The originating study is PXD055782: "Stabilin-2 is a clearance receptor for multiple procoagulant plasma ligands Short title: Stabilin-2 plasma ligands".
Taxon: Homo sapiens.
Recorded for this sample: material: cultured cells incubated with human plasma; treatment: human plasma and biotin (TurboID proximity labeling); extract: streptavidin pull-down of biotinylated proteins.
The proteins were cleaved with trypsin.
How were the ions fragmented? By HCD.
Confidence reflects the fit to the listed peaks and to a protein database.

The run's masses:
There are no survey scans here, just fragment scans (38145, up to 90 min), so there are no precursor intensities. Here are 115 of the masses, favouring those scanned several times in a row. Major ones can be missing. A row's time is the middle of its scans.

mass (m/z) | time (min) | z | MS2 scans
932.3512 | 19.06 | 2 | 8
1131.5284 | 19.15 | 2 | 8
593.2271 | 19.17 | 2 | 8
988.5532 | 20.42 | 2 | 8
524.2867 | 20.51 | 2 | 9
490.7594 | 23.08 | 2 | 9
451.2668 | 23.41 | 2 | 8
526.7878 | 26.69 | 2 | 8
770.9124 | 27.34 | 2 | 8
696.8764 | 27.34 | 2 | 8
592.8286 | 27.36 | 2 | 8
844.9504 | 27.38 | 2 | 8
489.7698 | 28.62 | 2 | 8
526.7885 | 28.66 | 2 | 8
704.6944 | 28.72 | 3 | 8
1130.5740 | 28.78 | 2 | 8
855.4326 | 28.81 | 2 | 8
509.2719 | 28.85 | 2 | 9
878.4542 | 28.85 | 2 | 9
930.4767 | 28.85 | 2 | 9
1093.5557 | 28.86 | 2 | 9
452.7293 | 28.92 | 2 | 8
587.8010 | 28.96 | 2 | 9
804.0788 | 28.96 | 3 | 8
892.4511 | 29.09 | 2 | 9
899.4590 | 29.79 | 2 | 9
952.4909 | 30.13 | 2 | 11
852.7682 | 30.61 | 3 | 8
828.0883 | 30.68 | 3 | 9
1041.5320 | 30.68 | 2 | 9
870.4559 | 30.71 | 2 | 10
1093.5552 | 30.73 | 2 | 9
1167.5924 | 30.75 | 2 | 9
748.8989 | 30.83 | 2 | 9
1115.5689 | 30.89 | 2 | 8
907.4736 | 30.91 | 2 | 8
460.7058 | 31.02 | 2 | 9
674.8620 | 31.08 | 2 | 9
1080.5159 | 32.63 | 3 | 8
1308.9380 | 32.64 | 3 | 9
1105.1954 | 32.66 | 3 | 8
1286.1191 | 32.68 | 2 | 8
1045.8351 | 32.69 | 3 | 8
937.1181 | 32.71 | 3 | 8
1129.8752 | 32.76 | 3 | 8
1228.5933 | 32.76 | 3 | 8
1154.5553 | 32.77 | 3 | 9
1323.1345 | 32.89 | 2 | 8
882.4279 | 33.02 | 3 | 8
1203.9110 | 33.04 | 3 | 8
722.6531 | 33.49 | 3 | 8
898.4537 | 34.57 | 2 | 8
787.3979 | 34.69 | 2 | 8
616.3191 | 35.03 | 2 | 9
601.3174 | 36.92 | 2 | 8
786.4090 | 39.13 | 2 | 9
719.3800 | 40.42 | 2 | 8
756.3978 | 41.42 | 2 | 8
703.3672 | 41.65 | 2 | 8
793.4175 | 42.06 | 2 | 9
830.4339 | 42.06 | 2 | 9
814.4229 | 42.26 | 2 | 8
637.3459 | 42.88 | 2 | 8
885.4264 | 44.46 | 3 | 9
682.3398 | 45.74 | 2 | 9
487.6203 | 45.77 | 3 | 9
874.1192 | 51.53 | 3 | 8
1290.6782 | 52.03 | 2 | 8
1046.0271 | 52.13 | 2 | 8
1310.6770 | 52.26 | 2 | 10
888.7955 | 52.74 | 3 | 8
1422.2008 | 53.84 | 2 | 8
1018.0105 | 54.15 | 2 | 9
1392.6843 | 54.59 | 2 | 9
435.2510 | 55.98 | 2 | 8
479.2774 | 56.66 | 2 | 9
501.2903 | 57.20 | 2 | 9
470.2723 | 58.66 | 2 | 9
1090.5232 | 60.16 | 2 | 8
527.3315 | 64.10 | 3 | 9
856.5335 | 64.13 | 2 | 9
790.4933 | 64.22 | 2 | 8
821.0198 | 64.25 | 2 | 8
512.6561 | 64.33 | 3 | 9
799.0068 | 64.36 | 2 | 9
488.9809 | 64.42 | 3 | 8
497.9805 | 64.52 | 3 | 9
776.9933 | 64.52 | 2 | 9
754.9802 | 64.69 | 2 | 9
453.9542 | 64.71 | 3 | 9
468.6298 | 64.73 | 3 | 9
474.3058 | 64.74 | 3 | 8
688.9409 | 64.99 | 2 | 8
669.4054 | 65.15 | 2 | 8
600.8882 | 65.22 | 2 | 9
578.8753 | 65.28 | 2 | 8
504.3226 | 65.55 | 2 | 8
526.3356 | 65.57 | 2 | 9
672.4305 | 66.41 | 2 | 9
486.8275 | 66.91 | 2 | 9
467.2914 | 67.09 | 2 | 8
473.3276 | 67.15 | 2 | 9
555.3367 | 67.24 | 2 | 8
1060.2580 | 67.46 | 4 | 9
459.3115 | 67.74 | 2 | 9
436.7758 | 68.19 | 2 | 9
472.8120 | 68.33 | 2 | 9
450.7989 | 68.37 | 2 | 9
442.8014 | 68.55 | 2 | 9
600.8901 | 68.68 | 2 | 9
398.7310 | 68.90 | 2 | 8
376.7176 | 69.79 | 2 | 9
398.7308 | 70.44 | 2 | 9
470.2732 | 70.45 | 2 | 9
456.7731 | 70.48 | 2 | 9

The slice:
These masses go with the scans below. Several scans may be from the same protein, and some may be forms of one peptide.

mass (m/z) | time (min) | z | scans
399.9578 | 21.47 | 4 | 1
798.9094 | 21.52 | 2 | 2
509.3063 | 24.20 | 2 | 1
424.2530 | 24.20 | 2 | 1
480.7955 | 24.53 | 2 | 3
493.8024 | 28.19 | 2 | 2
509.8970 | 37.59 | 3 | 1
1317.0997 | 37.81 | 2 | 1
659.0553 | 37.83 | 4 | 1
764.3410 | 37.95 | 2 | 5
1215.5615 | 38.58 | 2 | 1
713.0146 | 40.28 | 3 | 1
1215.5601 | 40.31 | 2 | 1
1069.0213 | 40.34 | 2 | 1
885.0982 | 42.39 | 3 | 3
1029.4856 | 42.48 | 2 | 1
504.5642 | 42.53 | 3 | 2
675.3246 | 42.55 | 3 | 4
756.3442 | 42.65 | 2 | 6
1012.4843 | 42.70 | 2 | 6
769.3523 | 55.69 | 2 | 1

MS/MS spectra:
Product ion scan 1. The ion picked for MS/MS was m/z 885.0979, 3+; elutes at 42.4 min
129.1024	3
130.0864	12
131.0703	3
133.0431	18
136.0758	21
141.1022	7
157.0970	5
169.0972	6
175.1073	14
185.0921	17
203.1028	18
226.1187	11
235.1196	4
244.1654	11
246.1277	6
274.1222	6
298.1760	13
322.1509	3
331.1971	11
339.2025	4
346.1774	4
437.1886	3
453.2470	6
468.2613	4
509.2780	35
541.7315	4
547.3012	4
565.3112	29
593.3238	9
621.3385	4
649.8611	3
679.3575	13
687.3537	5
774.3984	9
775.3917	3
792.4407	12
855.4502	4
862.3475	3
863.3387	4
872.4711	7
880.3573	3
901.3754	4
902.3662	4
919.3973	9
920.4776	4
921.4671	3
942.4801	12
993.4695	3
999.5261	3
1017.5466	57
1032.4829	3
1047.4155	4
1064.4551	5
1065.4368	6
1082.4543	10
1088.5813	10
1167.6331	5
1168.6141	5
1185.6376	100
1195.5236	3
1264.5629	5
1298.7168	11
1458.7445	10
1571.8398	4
Assignment: TTLSNGGC[Carbamidomethyl]QYLC[Carbamidomethyl]LPAPQINPHSPK (0.99)
Peak labels: y11 1185.6376, y9 1017.5466, y9²⁺ 509.2780, y5 565.3112, imm. Y 136.0758, imm. C(cam) 133.0431, b2 203.1028, b2-H2O 185.0921, a2 175.1073, b3-H2O 298.1760, y6 679.3575, y1-NH3 130.0864, y7 792.4407, y3 331.1971, y12 1298.7168, y2 244.1654, y4-NH3²⁺ 226.1187, y13 1458.7445, b10 1082.4543, y10 1088.5813, y11²⁺ 593.3238, b9 919.3973, int(PA-CO) 141.1022, b10-NH3 1065.4368, int(PQIN) 453.2470, int(LC[Carbamidomethyl]) 274.1222, int(LC[Carbamidomethyl]-CO) 246.1277, int(PA) 169.0972, b10-H2O 1064.4551, y11-NH3 1168.6141, y3-H2O²⁺ 157.0970, y11-H2O 1167.6331, int(PQINPH) 687.3537, y5-H2O 547.3012, int(PH) 235.1196, y14 1571.8398, y4 468.2613, int(PAPQIN) 621.3385, y8 920.4776, b9-NH3 902.3662, b9-H2O 901.3754, int(PQI) 339.2025, int(YLC[Carbamidomethyl]) 437.1886, y12²⁺ 649.8611, y9-H2O 999.5261, y1-H2O 129.1024, b11 1195.5236, int(PHS) 322.1509

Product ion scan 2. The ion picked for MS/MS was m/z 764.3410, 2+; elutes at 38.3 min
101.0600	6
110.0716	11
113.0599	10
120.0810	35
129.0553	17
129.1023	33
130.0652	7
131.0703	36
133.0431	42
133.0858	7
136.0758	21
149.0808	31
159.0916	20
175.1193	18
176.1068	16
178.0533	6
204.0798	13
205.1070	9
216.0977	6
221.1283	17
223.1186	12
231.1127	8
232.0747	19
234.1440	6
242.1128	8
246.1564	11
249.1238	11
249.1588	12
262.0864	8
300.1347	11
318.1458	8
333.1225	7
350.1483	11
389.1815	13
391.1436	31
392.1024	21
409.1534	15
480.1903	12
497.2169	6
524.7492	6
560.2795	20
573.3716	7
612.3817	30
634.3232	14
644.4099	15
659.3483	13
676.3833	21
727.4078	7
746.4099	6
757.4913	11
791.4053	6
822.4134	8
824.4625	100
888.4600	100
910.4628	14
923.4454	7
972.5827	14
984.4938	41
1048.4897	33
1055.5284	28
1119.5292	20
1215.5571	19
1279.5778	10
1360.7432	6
Assignment: FTC[Carbamidomethyl]AC[Carbamidomethyl]PDGM[Oxidation]LLAR (0.99)
Peak labels: y8 888.4600, y8-CH4SO 824.4625, imm. C(cam) 133.0431, y9-CH4SO 984.4938, imm. F 120.0810, y9 1048.4897, b3-H2O 391.1436, y6-CH4SO 612.3817, y10-CH4SO 1055.5284, int(C[Carbamidomethyl]AC[Carbamidomethyl]) 392.1024, y6 676.3833, y10 1119.5292, y11-CH4SO 1215.5571, y1 175.1193, a2 221.1283, b3 409.1534, y6-NH3 659.3483, b4 480.1903, y2 246.1564, b2 249.1238, int(GM[Oxidation]L) 318.1458, b2-H2O 231.1127, int(TC[Carbamidomethyl]A) 333.1225, y7-CH4SO 727.4078, y7 791.4053, y9²⁺ 524.7492

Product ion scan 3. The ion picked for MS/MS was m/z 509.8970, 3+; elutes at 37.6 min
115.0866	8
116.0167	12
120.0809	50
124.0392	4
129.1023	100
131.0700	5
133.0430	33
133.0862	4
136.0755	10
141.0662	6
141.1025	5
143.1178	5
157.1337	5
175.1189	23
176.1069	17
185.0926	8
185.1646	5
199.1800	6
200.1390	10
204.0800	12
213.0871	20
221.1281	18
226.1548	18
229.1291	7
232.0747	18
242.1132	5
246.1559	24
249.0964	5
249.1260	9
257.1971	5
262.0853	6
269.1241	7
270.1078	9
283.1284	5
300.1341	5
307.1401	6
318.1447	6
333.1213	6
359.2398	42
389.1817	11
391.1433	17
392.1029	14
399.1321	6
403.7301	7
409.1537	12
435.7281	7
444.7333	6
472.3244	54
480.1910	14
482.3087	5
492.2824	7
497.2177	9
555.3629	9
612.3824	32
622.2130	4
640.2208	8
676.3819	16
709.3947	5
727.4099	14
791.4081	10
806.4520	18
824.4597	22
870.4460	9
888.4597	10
Same neutral mass as scan 2, at another charge. The peaks in common include that scan's b2, b3, b4, y1, y2, y6, y7 and y8.
Assignment: FTC[Carbamidomethyl]AC[Carbamidomethyl]PDGM[Oxidation]LLAR (0.99)
Peak labels: y4 472.3244, imm. F 120.0809, y3 359.2398, imm. C(cam) 133.0430, y6-CH4SO 612.3824, y2 246.1559, y1 175.1189, y8-CH4SO 824.4597, a2 221.1281, b3-H2O 391.1433, y6 676.3819, b4 480.1910, y7-CH4SO 727.4099, int(C[Carbamidomethyl]AC[Carbamidomethyl]) 392.1029, b3 409.1537, y7 791.4081, y8 888.4597, y5-CH4SO 555.3629, int(PDG) 270.1078, b2 249.1260, y8-H2O 870.4460, b5 640.2208, y2-NH3 229.1291, y8-H2O²⁺ 435.7281, y8²⁺ 444.7333, int(TC[Carbamidomethyl]A) 333.1213, b5-H2O 622.2130

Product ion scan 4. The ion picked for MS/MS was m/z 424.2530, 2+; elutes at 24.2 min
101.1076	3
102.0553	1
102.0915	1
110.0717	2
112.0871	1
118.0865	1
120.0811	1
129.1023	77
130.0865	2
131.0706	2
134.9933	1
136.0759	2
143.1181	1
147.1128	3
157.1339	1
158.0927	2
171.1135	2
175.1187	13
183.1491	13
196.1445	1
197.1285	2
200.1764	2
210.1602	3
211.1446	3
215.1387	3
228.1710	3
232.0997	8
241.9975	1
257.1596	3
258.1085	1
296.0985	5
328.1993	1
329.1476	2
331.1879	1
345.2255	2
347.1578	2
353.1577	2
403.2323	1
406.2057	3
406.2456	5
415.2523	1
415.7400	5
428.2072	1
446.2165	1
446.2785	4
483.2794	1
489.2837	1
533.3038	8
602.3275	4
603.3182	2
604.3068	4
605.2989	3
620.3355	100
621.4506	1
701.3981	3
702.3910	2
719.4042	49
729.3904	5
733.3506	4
Assignment: KVSSTAVR (0.99)
Peak labels: y6 620.3355, y7 719.4042, y1 175.1187, y5 533.3038, prec-NH3²⁺ 415.7400, y6-H2O 602.3275, a1 101.1076, b2 228.1710, b2-H2O 210.1602, y7-H2O 701.3981, b2-NH3 211.1446, y2-NH3 257.1596, int(SSTA) 347.1578, y1-NH3 158.0927, a2 200.1764, int(AV) 171.1135, y3 345.2255, y3-NH3 328.1993, int(AV-CO) 143.1181, imm. R-NH3 112.0871, prec-H2O²⁺ 415.2523

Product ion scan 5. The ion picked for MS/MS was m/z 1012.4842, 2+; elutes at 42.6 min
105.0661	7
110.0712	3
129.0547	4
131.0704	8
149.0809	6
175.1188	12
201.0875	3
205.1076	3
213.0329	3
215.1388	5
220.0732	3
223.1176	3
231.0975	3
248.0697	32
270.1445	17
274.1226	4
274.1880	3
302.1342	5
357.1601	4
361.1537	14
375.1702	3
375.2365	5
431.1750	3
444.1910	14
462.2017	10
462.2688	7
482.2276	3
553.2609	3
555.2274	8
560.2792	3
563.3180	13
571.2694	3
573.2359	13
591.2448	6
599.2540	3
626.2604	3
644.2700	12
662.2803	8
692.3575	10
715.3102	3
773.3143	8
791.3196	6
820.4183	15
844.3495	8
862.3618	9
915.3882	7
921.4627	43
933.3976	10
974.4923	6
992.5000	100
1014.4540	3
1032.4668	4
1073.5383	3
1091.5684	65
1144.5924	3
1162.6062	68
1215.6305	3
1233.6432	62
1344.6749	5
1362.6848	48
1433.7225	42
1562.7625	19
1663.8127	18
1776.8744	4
Assignment: SC[Carbamidomethyl]LTEAEAAVATQETSTVR (0.99)
Peak labels: y9 992.5000, y11 1162.6062, y10 1091.5684, y12 1233.6432, y13 1362.6848, y8 921.4627, y14 1433.7225, b2 248.0697, y15 1562.7625, y16 1663.8127, y7 820.4183, b4-H2O 444.1910, b3 361.1537, b5-H2O 573.2359, y5 563.3180, b6-H2O 644.2700, y1 175.1188, y6 692.3575, b4 462.2017, b9 933.3976, b8 862.3618, b7-H2O 773.3143, b6 662.2803, b8-H2O 844.3495, y4 462.2688, b9-H2O 915.3882, b5 591.2448, y9-H2O 974.4923, b7 791.3196, y13-H2O 1344.6749, int(TEA) 302.1342, y3 375.2365, int(LT) 215.1388, int(C[Carbamidomethyl]LT-H2O) 357.1601, b10 1032.4668, int(C[Carbamidomethyl]L) 274.1226, a2 220.0732, int(TEAE) 431.1750, int(C[Carbamidomethyl]LT) 375.1702, int(EA) 201.0875, y2 274.1880, y12-H2O 1215.6305, y11-H2O 1144.5924, b10-H2O 1014.4540, int(TE) 231.0975

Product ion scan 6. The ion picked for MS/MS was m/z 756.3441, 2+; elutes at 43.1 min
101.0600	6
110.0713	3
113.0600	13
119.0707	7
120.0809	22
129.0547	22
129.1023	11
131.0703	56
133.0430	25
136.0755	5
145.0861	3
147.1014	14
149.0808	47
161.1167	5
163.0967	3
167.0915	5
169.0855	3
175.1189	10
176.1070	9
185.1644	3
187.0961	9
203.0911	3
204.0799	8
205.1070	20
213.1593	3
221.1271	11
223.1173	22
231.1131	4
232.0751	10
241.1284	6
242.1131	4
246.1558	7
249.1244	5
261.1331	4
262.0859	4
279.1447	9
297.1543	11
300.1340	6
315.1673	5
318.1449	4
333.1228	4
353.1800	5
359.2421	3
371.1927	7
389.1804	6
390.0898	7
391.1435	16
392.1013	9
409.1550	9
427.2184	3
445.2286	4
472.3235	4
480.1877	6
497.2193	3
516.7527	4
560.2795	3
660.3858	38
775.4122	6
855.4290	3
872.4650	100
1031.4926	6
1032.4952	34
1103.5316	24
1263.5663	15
Compared with scan 2, the neutral mass is about 15.99 Da lighter. Recurring here: scan 2's b2, b3, b4, y1 and y2. Moved by the same mass, divided by the ion's charge: scan 2's y6 to 660.3858, y7 to 775.4122, y8 to 872.4650, y9 to 1032.4952, y9²⁺ to 516.7527.
Assignment: FTC[Carbamidomethyl]AC[Carbamidomethyl]PDGMLLAR (0.99)
Peak labels: y8 872.4650, y6 660.3858, y9 1032.4952, imm. C(cam) 133.0430, y10 1103.5316, imm. F 120.0809, b3-H2O 391.1435, y11 1263.5663, a2 221.1271, int(C[Carbamidomethyl]A) 232.0751, y1 175.1189, b3 409.1550, int(C[Carbamidomethyl]A-CO) 204.0799, y2 246.1558, b4 480.1877, y7 775.4122, b2 249.1244, int(TC[Carbamidomethyl]) 262.0859, y4 472.3235, y9²⁺ 516.7527, b2-H2O 231.1131, int(TC[Carbamidomethyl]A) 333.1228, y3 359.2421

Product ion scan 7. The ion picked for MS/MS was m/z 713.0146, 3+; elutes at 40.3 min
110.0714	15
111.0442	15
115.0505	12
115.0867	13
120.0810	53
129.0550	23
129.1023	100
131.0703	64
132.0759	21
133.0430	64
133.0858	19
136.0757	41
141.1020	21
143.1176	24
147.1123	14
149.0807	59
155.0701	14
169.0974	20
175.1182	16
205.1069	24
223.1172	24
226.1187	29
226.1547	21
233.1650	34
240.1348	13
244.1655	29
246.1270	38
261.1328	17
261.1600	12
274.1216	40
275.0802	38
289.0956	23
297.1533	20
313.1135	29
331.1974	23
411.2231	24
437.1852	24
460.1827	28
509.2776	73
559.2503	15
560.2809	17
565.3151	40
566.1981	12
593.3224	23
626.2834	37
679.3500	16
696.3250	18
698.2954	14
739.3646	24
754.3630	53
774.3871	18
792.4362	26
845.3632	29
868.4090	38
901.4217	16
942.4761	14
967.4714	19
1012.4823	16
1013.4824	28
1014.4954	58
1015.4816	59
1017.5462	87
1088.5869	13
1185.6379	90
Relative to scan 1, this peptide measures about 516.25 Da lighter. The peaks in common include scan 1's y5, y6, y7, y9, y9²⁺, y10, y11 and y11²⁺. Moved by the same mass: scan 1's b10 to 566.1981 (b5 here).
Assignment: GGC[Carbamidomethyl]QYLC[Carbamidomethyl]LPAPQINPHSPK (0.99)
Peak labels: y1-H2O 129.1023, y11 1185.6379, y9 1017.5462, y9²⁺ 509.2776, imm. C(cam) 133.0430, imm. Y 136.0757, y5 565.3151, b3 275.0802, y2 244.1655, y4-NH3²⁺ 226.1187, y7 792.4362, int(YLC[Carbamidomethyl]) 437.1852, y11²⁺ 593.3224, y3 331.1974, y2-H2O 226.1547, int(APQ) 297.1533, y6 679.3500, imm. H 110.0714, y1 147.1123, y10 1088.5869, b2 115.0505, b5 566.1981

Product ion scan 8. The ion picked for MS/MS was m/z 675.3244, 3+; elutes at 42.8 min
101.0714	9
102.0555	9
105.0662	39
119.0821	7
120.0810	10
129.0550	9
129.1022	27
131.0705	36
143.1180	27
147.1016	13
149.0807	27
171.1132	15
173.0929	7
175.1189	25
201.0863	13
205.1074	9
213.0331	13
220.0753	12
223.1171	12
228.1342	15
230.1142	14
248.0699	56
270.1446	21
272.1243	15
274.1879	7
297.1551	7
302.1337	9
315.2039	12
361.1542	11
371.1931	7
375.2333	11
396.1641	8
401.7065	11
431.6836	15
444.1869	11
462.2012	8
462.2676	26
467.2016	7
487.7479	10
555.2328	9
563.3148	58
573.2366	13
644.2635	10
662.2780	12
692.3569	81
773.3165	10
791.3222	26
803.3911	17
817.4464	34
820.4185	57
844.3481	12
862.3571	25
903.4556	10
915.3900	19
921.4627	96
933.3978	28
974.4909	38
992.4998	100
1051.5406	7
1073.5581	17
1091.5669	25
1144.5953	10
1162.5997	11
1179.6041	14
Same neutral mass as scan 5, in a different charge state and at about the same time. The peaks in common include scan 5's y4, y5, y6, y7, y8, y9, y10 and y11.
Assignment: SC[Carbamidomethyl]LTEAEAAVATQETSTVR (0.99)
Peak labels: y9 992.4998, y8 921.4627, y6 692.3569, y5 563.3148, y7 820.4185, b2 248.0699, y9-H2O 974.4909, b9 933.3978, int(AV-CO) 143.1180, b7 791.3222, y4 462.2676, y10 1091.5669, b8 862.3571, y1 175.1189, b9-H2O 915.3900, y10-H2O 1073.5581, y7-NH3 803.3911, int(AV) 171.1132, int(AEA) 272.1243, int(TQ) 230.1142, b5-H2O 573.2366, int(EA) 201.0863, b8-H2O 844.3481, a2 220.0753, b6 662.2780, b3 361.1542, y7-H2O²⁺ 401.7065, y11 1162.5997, b4-H2O 444.1869, y3 375.2333, b7-H2O 773.3165, y11-H2O 1144.5953, y8-H2O 903.4556, y9-H2O²⁺ 487.7479, imm. Q 101.0714, int(TEA) 302.1337, imm. E 102.0555, b4 462.2012, y2 274.1879, int(EAAV) 371.1931, int(AT) 173.0929

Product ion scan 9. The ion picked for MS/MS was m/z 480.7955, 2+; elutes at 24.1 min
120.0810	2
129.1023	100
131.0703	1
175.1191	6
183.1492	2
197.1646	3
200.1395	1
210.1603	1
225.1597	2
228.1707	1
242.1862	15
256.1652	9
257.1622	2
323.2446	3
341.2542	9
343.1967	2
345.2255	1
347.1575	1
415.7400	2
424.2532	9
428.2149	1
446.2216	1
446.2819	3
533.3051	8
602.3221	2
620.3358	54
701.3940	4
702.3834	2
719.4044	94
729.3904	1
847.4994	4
Relative to scan 4, the neutral mass is about 113.09 Da heavier. Shared peaks include that scan's y1, y3, y5, y6 and y7. Shifted by that mass: scan 4's b2 to 341.2542 (b3 here).
Assignment: LKVSSTAVR (0.99)
Peak labels: y7 719.4044, y6 620.3358, b2 242.1862, b3 341.2542, y8²⁺ 424.2532, y5 533.3051, y1 175.1191, y7-H2O 701.3940, y8 847.4994, b3-H2O 323.2446, b2-NH3 225.1597, y6-H2O 602.3221, y2-NH3 257.1622, y7-NH3 702.3834, y8-NH3²⁺ 415.7400, int(SSTA) 347.1575, y3 345.2255, int(KV) 228.1707

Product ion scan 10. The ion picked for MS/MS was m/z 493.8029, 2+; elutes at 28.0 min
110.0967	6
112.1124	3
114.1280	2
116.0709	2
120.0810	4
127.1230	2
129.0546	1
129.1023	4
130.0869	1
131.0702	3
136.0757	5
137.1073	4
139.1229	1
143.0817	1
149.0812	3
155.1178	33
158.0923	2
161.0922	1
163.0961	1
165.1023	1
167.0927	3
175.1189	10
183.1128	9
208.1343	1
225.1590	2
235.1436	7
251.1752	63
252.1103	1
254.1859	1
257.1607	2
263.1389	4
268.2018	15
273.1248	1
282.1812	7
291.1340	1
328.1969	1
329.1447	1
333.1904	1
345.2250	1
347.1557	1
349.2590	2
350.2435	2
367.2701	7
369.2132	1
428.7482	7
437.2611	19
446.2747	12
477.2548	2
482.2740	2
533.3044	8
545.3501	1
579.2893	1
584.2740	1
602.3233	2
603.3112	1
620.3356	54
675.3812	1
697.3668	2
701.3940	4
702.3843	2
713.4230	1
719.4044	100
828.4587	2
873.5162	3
Assignment: no reliable match

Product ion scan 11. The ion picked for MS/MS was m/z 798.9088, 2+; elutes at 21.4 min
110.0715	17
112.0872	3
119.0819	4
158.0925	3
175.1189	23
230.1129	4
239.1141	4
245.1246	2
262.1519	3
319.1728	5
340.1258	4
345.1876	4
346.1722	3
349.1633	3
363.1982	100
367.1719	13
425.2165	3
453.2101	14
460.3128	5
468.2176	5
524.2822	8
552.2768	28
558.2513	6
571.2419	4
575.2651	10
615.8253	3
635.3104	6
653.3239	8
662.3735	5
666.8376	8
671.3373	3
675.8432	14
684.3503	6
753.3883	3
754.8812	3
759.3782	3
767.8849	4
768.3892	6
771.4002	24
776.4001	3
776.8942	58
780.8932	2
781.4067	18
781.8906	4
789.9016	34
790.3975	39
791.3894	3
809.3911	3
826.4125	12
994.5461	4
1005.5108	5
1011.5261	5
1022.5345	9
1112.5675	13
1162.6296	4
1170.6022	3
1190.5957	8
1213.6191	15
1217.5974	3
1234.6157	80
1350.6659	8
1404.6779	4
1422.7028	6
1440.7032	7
Assignment: TQHTTTRPVPDTSR (0.99)
Peak labels: y3 363.1982, b11 1234.6157, prec-NH3²⁺ 790.3975, prec-H2O²⁺ 789.9016, y7 771.4002, y1 175.1189, imm. H 110.0715, y11-NH3 1213.6191, y12-NH3²⁺ 675.8432, b3 367.1719, y10-NH3 1112.5675, b7 826.4125, b9 1022.5345, y12-NH3 1350.6659, y5-NH3 558.2513, b13 1422.7028, y12²⁺ 684.3503, b4 468.2176, y9-NH3 1011.5261, b9-NH3 1005.5108, b2 230.1129, y3-H2O 345.1876, a9 994.5461, b13-H2O 1404.6779, int(HT) 239.1141, b7-NH3 809.3911, b11-NH3 1217.5974, b3-H2O 349.1633, y2 262.1519, y1-NH3 158.0925, y3-NH3 346.1722, imm. R-NH3 112.0872, y11²⁺ 615.8253, y7-H2O 753.3883, y2-NH3 245.1246

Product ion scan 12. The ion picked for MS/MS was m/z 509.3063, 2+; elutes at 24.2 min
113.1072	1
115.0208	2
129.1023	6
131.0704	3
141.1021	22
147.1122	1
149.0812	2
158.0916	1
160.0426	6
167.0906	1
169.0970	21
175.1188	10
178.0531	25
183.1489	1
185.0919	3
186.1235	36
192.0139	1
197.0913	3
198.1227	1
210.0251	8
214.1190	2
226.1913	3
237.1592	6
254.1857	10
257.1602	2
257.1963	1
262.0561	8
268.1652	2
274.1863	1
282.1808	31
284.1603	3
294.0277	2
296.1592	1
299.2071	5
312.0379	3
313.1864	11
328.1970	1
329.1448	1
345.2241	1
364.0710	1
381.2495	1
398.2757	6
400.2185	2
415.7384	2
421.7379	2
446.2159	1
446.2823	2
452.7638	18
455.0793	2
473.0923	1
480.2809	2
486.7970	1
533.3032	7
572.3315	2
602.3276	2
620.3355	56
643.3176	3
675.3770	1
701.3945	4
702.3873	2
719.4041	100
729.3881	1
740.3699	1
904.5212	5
Relative to scan 9, this peptide measures about 57.02 Da heavier. Recurring here: that scan's y1, y3, y5, y6 and y7. Moved by the same mass, divided by the ion's charge: scan 9's b2 to 299.2071, b3 to 398.2757, y8 to 904.5212, y8²⁺ to 452.7638.
Assignment: LK[Carbamidomethyl]VSSTAVR (0.90)
Peak labels: y7 719.4041, y6 620.3355, b2-NH3 282.1808, y8²⁺ 452.7638, y1 175.1188, y5 533.3032, b3 398.2757, y8 904.5212, b2 299.2071, y7-H2O 701.3945, y2-NH3 257.1602, y6-H2O 602.3276, y3-NH3 328.1970, b3-NH3 381.2495, y3 345.2241, y1-NH3 158.0916, y2 274.1863

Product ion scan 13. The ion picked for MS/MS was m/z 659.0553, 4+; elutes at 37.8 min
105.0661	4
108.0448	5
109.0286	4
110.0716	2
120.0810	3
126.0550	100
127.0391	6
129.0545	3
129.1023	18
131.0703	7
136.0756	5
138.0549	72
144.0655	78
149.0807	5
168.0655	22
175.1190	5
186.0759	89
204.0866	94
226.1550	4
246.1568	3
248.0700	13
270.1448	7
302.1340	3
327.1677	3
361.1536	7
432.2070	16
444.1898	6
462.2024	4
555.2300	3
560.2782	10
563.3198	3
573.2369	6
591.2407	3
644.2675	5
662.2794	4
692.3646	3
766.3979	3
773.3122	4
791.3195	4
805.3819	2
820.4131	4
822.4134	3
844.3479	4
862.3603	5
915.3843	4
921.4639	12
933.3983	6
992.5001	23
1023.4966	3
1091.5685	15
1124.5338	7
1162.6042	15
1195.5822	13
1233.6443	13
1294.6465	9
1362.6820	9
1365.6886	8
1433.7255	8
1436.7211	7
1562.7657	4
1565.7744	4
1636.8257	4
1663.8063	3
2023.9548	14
Assignment: SC[Carbamidomethyl]LTEAEAAVATQETSTVR and O-linked sugar of composition HexNAc3 (+609.238 Da), position not fixed by the fragments (0.90)
Peak labels: ox HexNAc 204.0866, ox HexNAc-H2O 186.0759, ox HexNAc fragment 144.0655, ox HexNAc fragment 138.0549, y9 992.5001, ox HexNAc-2H2O 168.0655, y10 1091.5685, y11 1162.6042, Y0 2023.9548, b2 248.0700, y12 1233.6443, y8 921.4639, y13 1362.6820, y14 1433.7255, b3 361.1536, b5-H2O 573.2369, b9 933.3983, b4-H2O 444.1898, b8 862.3603, b6-H2O 644.2675, y1 175.1190, b6 662.2794, b9-H2O 915.3843, b7 791.3195, b8-H2O 844.3479, b4 462.2024, y15 1562.7657, y7 820.4131, b7-H2O 773.3122, int(TEA) 302.1340, y5 563.3198, y16 1663.8063, b5 591.2407

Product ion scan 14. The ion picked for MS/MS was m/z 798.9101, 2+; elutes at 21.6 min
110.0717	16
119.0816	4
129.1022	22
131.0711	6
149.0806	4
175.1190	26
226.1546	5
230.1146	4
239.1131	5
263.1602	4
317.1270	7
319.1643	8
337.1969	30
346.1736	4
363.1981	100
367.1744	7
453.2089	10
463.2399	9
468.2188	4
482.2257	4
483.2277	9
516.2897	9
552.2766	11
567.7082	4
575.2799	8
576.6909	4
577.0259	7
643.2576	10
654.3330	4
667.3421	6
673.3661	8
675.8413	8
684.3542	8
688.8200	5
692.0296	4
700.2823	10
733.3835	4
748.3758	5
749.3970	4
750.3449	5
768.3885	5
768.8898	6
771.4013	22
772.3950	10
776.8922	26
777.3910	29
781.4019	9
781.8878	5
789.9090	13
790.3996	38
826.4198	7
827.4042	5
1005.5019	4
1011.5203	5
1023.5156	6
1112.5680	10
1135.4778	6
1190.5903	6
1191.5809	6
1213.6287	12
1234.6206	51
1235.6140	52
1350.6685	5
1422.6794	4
Same precursor as scan 11 and at about the same time. Shared peaks include scan 11's b4, b7, b11, b13, y1, y3, y7 and y12²⁺.
Assignment: TQHTTTRPVPDTSR (0.99)
Peak labels: y3 363.1981, b11+i 1235.6140, b11 1234.6206, prec-NH3²⁺ 790.3996, y1 175.1190, y7 771.4013, imm. H 110.0717, prec-H2O²⁺ 789.9090, y11-NH3 1213.6287, y10-NH3 1112.5680, y12²⁺ 684.3542, y5 575.2799, y12-NH3²⁺ 675.8413, b7 826.4198, b3 367.1744, int(HT) 239.1131, y12-NH3 1350.6685, y9-NH3 1011.5203, y13²⁺ 748.3758, y3-NH3 346.1736, b4 468.2188, b9-NH3 1005.5019, b2 230.1146, b13 1422.6794

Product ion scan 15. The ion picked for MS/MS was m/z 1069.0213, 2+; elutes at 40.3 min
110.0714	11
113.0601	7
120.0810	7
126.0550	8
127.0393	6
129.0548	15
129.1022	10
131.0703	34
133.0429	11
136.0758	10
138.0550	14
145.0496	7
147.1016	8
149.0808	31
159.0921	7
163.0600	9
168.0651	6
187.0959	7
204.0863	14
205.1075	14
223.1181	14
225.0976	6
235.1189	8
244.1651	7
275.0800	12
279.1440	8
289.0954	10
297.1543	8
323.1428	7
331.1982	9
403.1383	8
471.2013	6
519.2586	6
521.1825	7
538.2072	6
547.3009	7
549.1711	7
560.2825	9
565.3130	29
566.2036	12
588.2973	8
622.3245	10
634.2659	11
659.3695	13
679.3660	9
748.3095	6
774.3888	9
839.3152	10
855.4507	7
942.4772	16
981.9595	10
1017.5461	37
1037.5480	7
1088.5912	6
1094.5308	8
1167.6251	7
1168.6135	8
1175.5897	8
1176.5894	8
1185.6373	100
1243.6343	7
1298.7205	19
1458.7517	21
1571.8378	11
The same neutral mass as scan 7, at another charge and at about the same time. Recurring here: scan 7's b3, b5, y2, y3, y5, y9, y10 and y11.
Assignment: GGC[Carbamidomethyl]QYLC[Carbamidomethyl]LPAPQINPHSPK (0.99)
Peak labels: y11 1185.6373, y9 1017.5461, y5 565.3130, y13 1458.7517, y12 1298.7205, b3 275.0800, b5 566.2036, imm. C(cam) 133.0429, imm. H 110.0714, y14 1571.8378, imm. Y 136.0758, y1-H2O 129.1022, b7 839.3152, int(C[Carbamidomethyl]Q) 289.0954, y3 331.1982, b4 403.1383, int(APQ) 297.1543, y11-NH3 1168.6135, int(PH) 235.1189, y2 244.1651, y11-H2O 1167.6251, b5-NH3 549.1711, y5-H2O 547.3009, y10 1088.5912, a5 538.2072, int(HS) 225.0976

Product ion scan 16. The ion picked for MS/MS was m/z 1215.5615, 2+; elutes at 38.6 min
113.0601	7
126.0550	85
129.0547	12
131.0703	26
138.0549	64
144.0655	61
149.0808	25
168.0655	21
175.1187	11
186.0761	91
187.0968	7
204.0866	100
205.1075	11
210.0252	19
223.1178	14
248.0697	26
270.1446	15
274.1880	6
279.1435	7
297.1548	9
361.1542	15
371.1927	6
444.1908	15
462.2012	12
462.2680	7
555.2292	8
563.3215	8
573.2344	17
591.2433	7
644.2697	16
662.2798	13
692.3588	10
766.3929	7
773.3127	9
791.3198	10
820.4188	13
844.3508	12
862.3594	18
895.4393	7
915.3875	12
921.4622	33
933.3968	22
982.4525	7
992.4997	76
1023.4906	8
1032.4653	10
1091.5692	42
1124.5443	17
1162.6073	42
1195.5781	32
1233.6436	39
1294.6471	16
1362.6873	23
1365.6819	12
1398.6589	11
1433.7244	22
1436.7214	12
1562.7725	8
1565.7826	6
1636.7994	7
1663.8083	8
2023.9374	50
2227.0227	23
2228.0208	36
Assignment: SC[Carbamidomethyl]LTEAEAAVATQETSTVR plus O-linked sugar of composition HexNAc2 (+406.159 Da), site not determined (0.90)
Peak labels: ox HexNAc 204.0866, ox HexNAc-H2O 186.0761, y9 992.4997, ox HexNAc fragment 138.0549, ox HexNAc fragment 144.0655, y11 1162.6073, y10 1091.5692, y12 1233.6436, Y1+i 2228.0208, y8 921.4622, b2 248.0697, Y1 2227.0227, y13 1362.6873, b9 933.3968, y14 1433.7244, ox HexNAc-2H2O 168.0655, b8 862.3594, b5-H2O 573.2344, b6-H2O 644.2697, b4-H2O 444.1908, b3 361.1542, y7 820.4188, b6 662.2798, b4 462.2012, b8-H2O 844.3508, b9-H2O 915.3875, y1 175.1187, b10 1032.4653, y6 692.3588, b7 791.3198, b7-H2O 773.3127, y16 1663.8083, y15 1562.7725, b5 591.2433, y4 462.2680, y2 274.1880, int(EAAV) 371.1927

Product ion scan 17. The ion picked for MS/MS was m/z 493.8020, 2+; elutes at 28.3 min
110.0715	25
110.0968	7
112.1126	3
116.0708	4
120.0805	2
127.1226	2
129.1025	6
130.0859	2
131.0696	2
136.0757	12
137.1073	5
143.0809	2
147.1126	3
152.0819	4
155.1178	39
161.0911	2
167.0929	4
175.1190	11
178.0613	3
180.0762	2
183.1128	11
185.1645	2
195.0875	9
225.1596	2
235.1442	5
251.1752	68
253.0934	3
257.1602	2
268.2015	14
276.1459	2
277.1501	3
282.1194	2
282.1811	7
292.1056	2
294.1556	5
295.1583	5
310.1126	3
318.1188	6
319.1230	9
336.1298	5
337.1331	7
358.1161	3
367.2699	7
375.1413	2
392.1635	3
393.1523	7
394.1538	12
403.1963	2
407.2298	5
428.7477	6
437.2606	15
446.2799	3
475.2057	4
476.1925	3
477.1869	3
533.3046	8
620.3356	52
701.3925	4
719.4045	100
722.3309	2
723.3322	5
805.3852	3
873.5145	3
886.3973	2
Assignment: no reliable match

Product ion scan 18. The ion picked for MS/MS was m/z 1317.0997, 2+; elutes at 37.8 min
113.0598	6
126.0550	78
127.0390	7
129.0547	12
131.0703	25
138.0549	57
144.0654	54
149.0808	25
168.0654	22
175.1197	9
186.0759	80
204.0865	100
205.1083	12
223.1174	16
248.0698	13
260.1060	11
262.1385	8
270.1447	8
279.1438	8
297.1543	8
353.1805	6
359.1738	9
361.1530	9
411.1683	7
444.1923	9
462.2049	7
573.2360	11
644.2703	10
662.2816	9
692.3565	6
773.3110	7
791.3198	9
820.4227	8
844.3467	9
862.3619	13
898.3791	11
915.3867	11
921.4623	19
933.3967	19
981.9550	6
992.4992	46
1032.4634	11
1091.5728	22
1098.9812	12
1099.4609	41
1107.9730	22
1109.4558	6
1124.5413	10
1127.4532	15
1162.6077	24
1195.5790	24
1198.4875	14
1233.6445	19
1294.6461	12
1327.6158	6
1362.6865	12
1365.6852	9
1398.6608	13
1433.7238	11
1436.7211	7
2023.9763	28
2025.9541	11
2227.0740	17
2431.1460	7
Assignment: SC[Carbamidomethyl]LTEAEAAVATQETSTVR, carrying O-linked sugar of composition HexNAc3 (+609.238 Da) at an undetermined site (0.90)
Peak labels: ox HexNAc 204.0865, ox HexNAc-H2O 186.0759, ox HexNAc fragment 138.0549, ox HexNAc fragment 144.0654, y9 992.4992, Y0 2023.9763, y11 1162.6077, ox HexNAc-2H2O 168.0654, y10 1091.5728, y12 1233.6445, b9 933.3967, y8 921.4623, b2 248.0698, b8 862.3619, y13 1362.6865, b5-H2O 573.2360, b9-H2O 915.3867, y14 1433.7238, b10 1032.4634, b6-H2O 644.2703, b3 361.1530, y1 175.1197, b8-H2O 844.3467, b4-H2O 444.1923, b7 791.3198, b6 662.2816, y7 820.4227, b4 462.2049, b7-H2O 773.3110, y6 692.3565

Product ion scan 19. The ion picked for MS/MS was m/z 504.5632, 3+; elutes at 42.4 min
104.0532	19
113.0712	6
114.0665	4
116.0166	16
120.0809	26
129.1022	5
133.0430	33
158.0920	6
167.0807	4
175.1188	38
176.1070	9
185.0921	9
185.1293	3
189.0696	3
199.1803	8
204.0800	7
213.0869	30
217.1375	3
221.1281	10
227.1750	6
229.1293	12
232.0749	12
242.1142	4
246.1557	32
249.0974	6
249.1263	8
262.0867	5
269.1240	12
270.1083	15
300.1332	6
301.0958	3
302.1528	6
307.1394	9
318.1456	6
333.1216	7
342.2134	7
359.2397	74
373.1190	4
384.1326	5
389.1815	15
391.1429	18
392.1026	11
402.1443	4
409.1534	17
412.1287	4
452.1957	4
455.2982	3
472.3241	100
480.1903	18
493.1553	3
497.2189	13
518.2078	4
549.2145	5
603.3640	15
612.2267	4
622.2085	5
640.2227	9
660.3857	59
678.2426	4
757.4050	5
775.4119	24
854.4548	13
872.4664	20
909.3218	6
Same neutral mass as scan 6, at another charge. Recurring here: scan 6's b4, y1, y2, y3, y4, y6, y7 and y8.
Assignment: FTC[Carbamidomethyl]AC[Carbamidomethyl]PDGMLLAR (0.99)
Peak labels: y4 472.3241, y3 359.2397, y6 660.3857, y1 175.1188, imm. C(cam) 133.0430, y2 246.1557, int(PD) 213.0869, imm. F 120.0809, y7 775.4119, y8 872.4664, imm. M 104.0532, b4 480.1903, b3-H2O 391.1429, b3 409.1534, y5 603.3640, int(PDG) 270.1083, y8-H2O 854.4548, y2-NH3 229.1293, int(C[Carbamidomethyl]A) 232.0749, int(C[Carbamidomethyl]AC[Carbamidomethyl]) 392.1026, a2 221.1281, int(PD-CO) 185.0921, b5 640.2227, b2 249.1263, int(LL-CO) 199.1803, int(C[Carbamidomethyl]A-CO) 204.0800, int(TC[Carbamidomethyl]A) 333.1216, y3-NH3 342.2134, y1-NH3 158.0920, int(LL) 227.1750, b8 909.3218, int(GML) 302.1528, b5-H2O 622.2085, y7-H2O 757.4050, int(TC[Carbamidomethyl]) 262.0867, a5 612.2267, int(C[Carbamidomethyl]PD) 373.1190, a4 452.1957, int(GM) 189.0696, int(LA) 185.1293, y4-NH3 455.2982, int(TC[Carbamidomethyl]AC[Carbamidomethyl]) 493.1553

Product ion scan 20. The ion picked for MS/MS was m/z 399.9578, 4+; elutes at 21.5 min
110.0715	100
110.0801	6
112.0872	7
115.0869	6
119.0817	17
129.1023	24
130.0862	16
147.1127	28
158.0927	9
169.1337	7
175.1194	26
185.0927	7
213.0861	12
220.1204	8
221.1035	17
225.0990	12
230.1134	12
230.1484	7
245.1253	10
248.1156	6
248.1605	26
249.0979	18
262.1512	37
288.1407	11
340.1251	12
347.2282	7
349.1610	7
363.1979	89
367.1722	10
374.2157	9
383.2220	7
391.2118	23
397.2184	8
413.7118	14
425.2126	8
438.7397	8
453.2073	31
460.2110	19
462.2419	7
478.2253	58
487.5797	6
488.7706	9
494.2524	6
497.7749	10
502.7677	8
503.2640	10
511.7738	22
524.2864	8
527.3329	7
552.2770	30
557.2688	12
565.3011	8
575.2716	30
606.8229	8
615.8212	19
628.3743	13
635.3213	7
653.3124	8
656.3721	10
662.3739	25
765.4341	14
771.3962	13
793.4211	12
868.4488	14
Same neutral mass as scan 11, in a different charge state and at about the same time. Recurring here: scan 11's b2, b3, y1, y2, y3, y7 and y11²⁺.
Assignment: TQHTTTRPVPDTSR (0.99)
Peak labels: imm. H 110.0715, y3 363.1979, y4 478.2253, y2 262.1512, y5 575.2716, y1 175.1194, b9²⁺ 511.7738, y4-H2O 460.2110, y11²⁺ 615.8212, b7²⁺ 413.7118, y7 771.3962, b2-NH3 213.0861, b2 230.1134, y5-H2O 557.2688, y5²⁺ 288.1407, b3 367.1722, y2-NH3 245.1253, b9-NH3²⁺ 503.2640, y1-NH3 158.0927, y11-H2O²⁺ 606.8229, b9-H2O²⁺ 502.7677, y10²⁺ 565.3011, imm. R-NH3 112.0872, b3-H2O 349.1610, b8²⁺ 462.2419

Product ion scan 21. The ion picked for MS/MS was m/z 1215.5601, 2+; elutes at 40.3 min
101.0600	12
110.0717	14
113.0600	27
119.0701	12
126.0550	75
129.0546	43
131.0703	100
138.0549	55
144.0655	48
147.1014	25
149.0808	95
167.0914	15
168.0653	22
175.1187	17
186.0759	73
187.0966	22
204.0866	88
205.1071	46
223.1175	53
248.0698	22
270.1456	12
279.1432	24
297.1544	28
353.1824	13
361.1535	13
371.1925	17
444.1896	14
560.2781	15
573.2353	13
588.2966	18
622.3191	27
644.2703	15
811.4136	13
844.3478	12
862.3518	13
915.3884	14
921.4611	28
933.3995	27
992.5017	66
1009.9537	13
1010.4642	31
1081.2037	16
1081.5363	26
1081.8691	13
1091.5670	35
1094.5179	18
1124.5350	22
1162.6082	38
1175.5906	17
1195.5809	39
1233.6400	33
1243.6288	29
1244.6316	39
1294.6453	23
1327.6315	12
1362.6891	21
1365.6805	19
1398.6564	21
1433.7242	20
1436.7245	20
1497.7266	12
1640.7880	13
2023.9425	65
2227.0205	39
Assignment: SC[Carbamidomethyl]LTEAEAAVATQETSTVR with O-linked sugar of composition HexNAc2 (+406.159 Da) (unlocalised) (0.90)
Peak labels: ox HexNAc 204.0866, ox HexNAc-H2O 186.0759, y9 992.5017, Y0 2023.9425, ox HexNAc fragment 138.0549, ox HexNAc fragment 144.0655, Y1 2227.0205, y11 1162.6082, y10 1091.5670, y12 1233.6400, y8 921.4611, b9 933.3995, ox HexNAc-2H2O 168.0653, b2 248.0698, y13 1362.6891, y14 1433.7242, int(EAAV) 371.1925, y1 175.1187, b6-H2O 644.2703, b9-H2O 915.3884, b4-H2O 444.1896, b8 862.3518, b5-H2O 573.2353, b3 361.1535, b8-H2O 844.3478

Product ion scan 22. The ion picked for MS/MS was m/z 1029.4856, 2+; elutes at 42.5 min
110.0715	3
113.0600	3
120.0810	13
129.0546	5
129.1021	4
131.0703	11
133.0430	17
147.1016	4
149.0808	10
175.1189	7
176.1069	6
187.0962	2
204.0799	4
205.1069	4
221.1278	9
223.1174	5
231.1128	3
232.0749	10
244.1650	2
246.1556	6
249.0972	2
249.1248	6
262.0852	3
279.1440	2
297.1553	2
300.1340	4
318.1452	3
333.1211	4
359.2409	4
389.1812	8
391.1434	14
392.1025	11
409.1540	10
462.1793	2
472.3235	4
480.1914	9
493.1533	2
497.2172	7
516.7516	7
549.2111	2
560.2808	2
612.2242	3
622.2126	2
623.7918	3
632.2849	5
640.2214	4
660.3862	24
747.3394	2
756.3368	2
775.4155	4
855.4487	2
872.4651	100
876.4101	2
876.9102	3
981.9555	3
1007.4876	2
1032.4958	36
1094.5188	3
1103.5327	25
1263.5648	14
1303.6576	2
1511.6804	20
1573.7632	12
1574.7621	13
Compared with scan 6, this peptide measures about 546.28 Da heavier. Shared peaks include that scan's y4, y6, y7, y8, y9, y9²⁺, y10 and y11.
Assignment: PHSPKFTC[Carbamidomethyl]AC[Carbamidomethyl]PDGMLLAR (0.99)
Peak labels: y8 872.4651, y9 1032.4958, y10 1103.5327, y6 660.3862, y13 1511.6804, imm. C(cam) 133.0430, int(FTC[Carbamidomethyl]-H2O) 391.1434, y11 1263.5648, imm. F 120.0810, int(C[Carbamidomethyl]AC[Carbamidomethyl]) 392.1025, int(C[Carbamidomethyl]A) 232.0749, int(FTC[Carbamidomethyl]) 409.1540, int(FT-CO) 221.1278, int(FTC[Carbamidomethyl]A) 480.1914, y9²⁺ 516.7516, y1 175.1189, y2 246.1556, int(FT) 249.1248, y11²⁺ 632.2849, int(C[Carbamidomethyl]A-CO) 204.0799, y7 775.4155, y3 359.2409, y4 472.3235, int(TC[Carbamidomethyl]A) 333.1211, int(TC[Carbamidomethyl]) 262.0852, imm. H 110.0715, int(FT-H2O) 231.1128, y13²⁺ 756.3368, int(TC[Carbamidomethyl]AC[Carbamidomethyl]) 493.1533, y13-H2O²⁺ 747.3394

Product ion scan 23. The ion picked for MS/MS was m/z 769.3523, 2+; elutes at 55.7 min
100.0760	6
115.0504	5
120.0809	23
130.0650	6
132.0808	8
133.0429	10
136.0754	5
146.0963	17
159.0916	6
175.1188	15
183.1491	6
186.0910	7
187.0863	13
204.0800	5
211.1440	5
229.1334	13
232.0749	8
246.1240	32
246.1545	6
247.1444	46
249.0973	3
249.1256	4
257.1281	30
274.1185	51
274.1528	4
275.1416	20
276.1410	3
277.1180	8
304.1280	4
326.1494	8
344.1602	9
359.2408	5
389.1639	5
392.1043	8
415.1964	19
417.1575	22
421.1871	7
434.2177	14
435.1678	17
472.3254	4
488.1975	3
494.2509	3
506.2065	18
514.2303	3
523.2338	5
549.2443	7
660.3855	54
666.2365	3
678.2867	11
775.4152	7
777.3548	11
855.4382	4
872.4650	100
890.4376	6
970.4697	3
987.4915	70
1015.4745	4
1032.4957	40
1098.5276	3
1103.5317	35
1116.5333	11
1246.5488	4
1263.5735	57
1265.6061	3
Relative to scan 6, the neutral mass is about 26.02 Da heavier. Shared peaks include that scan's y3, y4, y6, y7, y8, y9, y10 and y11. Shifted by that mass: scan 6's b2 to 275.1416, b3 to 435.1678, b4 to 506.2065.
Assignment: [Delta:H(2)C(2)]-FTC[Carbamidomethyl]AC[Carbamidomethyl]PDGMLLAR (0.80); or another sequence or form (0.20)
Peak labels: y8 872.4650, y11 1263.5735, y6 660.3855, a2 247.1444, y9 1032.4957, y10 1103.5317, b2-H2O 257.1281, imm. F 120.0809, b3-H2O 417.1575, b2 275.1416, b4 506.2065, b3 435.1678, a1 146.0963, y1 175.1188, imm. C(cam) 133.0429, int(C[Carbamidomethyl]AC[Carbamidomethyl]) 392.1043, int(C[Carbamidomethyl]A) 232.0749, y7 775.4152, y2 246.1545, y3 359.2408, int(C[Carbamidomethyl]A-CO) 204.0800, y4 472.3254, y11-NH3 1246.5488, y8-NH3 855.4382, y9-NH3 1015.4745, b5 666.2365, b4-H2O 488.1975, int(PDGML) 514.2303

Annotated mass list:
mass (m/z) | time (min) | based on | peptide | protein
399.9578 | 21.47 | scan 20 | TQHTTTRPVPDTSR | LDLR
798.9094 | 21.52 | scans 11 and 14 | TQHTTTRPVPDTSR | LDLR
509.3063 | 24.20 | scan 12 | LK[Carbamidomethyl]VSSTAVR | LDLR
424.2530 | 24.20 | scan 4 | KVSSTAVR | LDLR
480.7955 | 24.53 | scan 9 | LKVSSTAVR | LDLR
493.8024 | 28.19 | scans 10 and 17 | not assigned | -
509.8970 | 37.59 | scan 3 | FTC[Carbamidomethyl]AC[Carbamidomethyl]PDGM[Oxidation]LLAR | LDLR
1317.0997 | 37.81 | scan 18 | SC[Carbamidomethyl]LTEAEAAVATQETSTVR with O-linked sugar of composition HexNAc3 (+609.238 Da); the site is not settled | LDLR
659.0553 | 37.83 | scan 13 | SC[Carbamidomethyl]LTEAEAAVATQETSTVR with O-linked sugar of composition HexNAc3 (+609.238 Da) (unlocalised) | LDLR
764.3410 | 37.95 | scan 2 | FTC[Carbamidomethyl]AC[Carbamidomethyl]PDGM[Oxidation]LLAR | LDLR
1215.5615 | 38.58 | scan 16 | SC[Carbamidomethyl]LTEAEAAVATQETSTVR with O-linked sugar of composition HexNAc2 (+406.159 Da) (unlocalised) | LDLR
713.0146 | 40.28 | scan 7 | GGC[Carbamidomethyl]QYLC[Carbamidomethyl]LPAPQINPHSPK | LDLR
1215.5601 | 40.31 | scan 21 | SC[Carbamidomethyl]LTEAEAAVATQETSTVR, carrying O-linked sugar of composition HexNAc2 (+406.159 Da) at an undetermined site | LDLR
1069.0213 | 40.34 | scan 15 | GGC[Carbamidomethyl]QYLC[Carbamidomethyl]LPAPQINPHSPK | LDLR
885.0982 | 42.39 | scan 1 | TTLSNGGC[Carbamidomethyl]QYLC[Carbamidomethyl]LPAPQINPHSPK | LDLR
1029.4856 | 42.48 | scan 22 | PHSPKFTC[Carbamidomethyl]AC[Carbamidomethyl]PDGMLLAR | LDLR
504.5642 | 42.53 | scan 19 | FTC[Carbamidomethyl]AC[Carbamidomethyl]PDGMLLAR | LDLR
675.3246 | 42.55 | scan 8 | SC[Carbamidomethyl]LTEAEAAVATQETSTVR | LDLR
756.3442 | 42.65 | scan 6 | FTC[Carbamidomethyl]AC[Carbamidomethyl]PDGMLLAR | LDLR
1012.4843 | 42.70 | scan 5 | SC[Carbamidomethyl]LTEAEAAVATQETSTVR | LDLR
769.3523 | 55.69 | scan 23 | [Delta:H(2)C(2)]-FTC[Carbamidomethyl]AC[Carbamidomethyl]PDGMLLAR (uncertain) | LDLR, if the peptide is right

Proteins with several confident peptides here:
- Scans 1, 2, 3, 4, 5, 6, 7, 8, 9, 11, 12, 13, 14, 15, 16, 18, 19, 20, 21 and 22: 8 peptides of Low-density lipoprotein receptor (LDLR, P01130). These scans cover residues 670-706 and 710-751 of its 860 residues. Scan 23 may belong here too.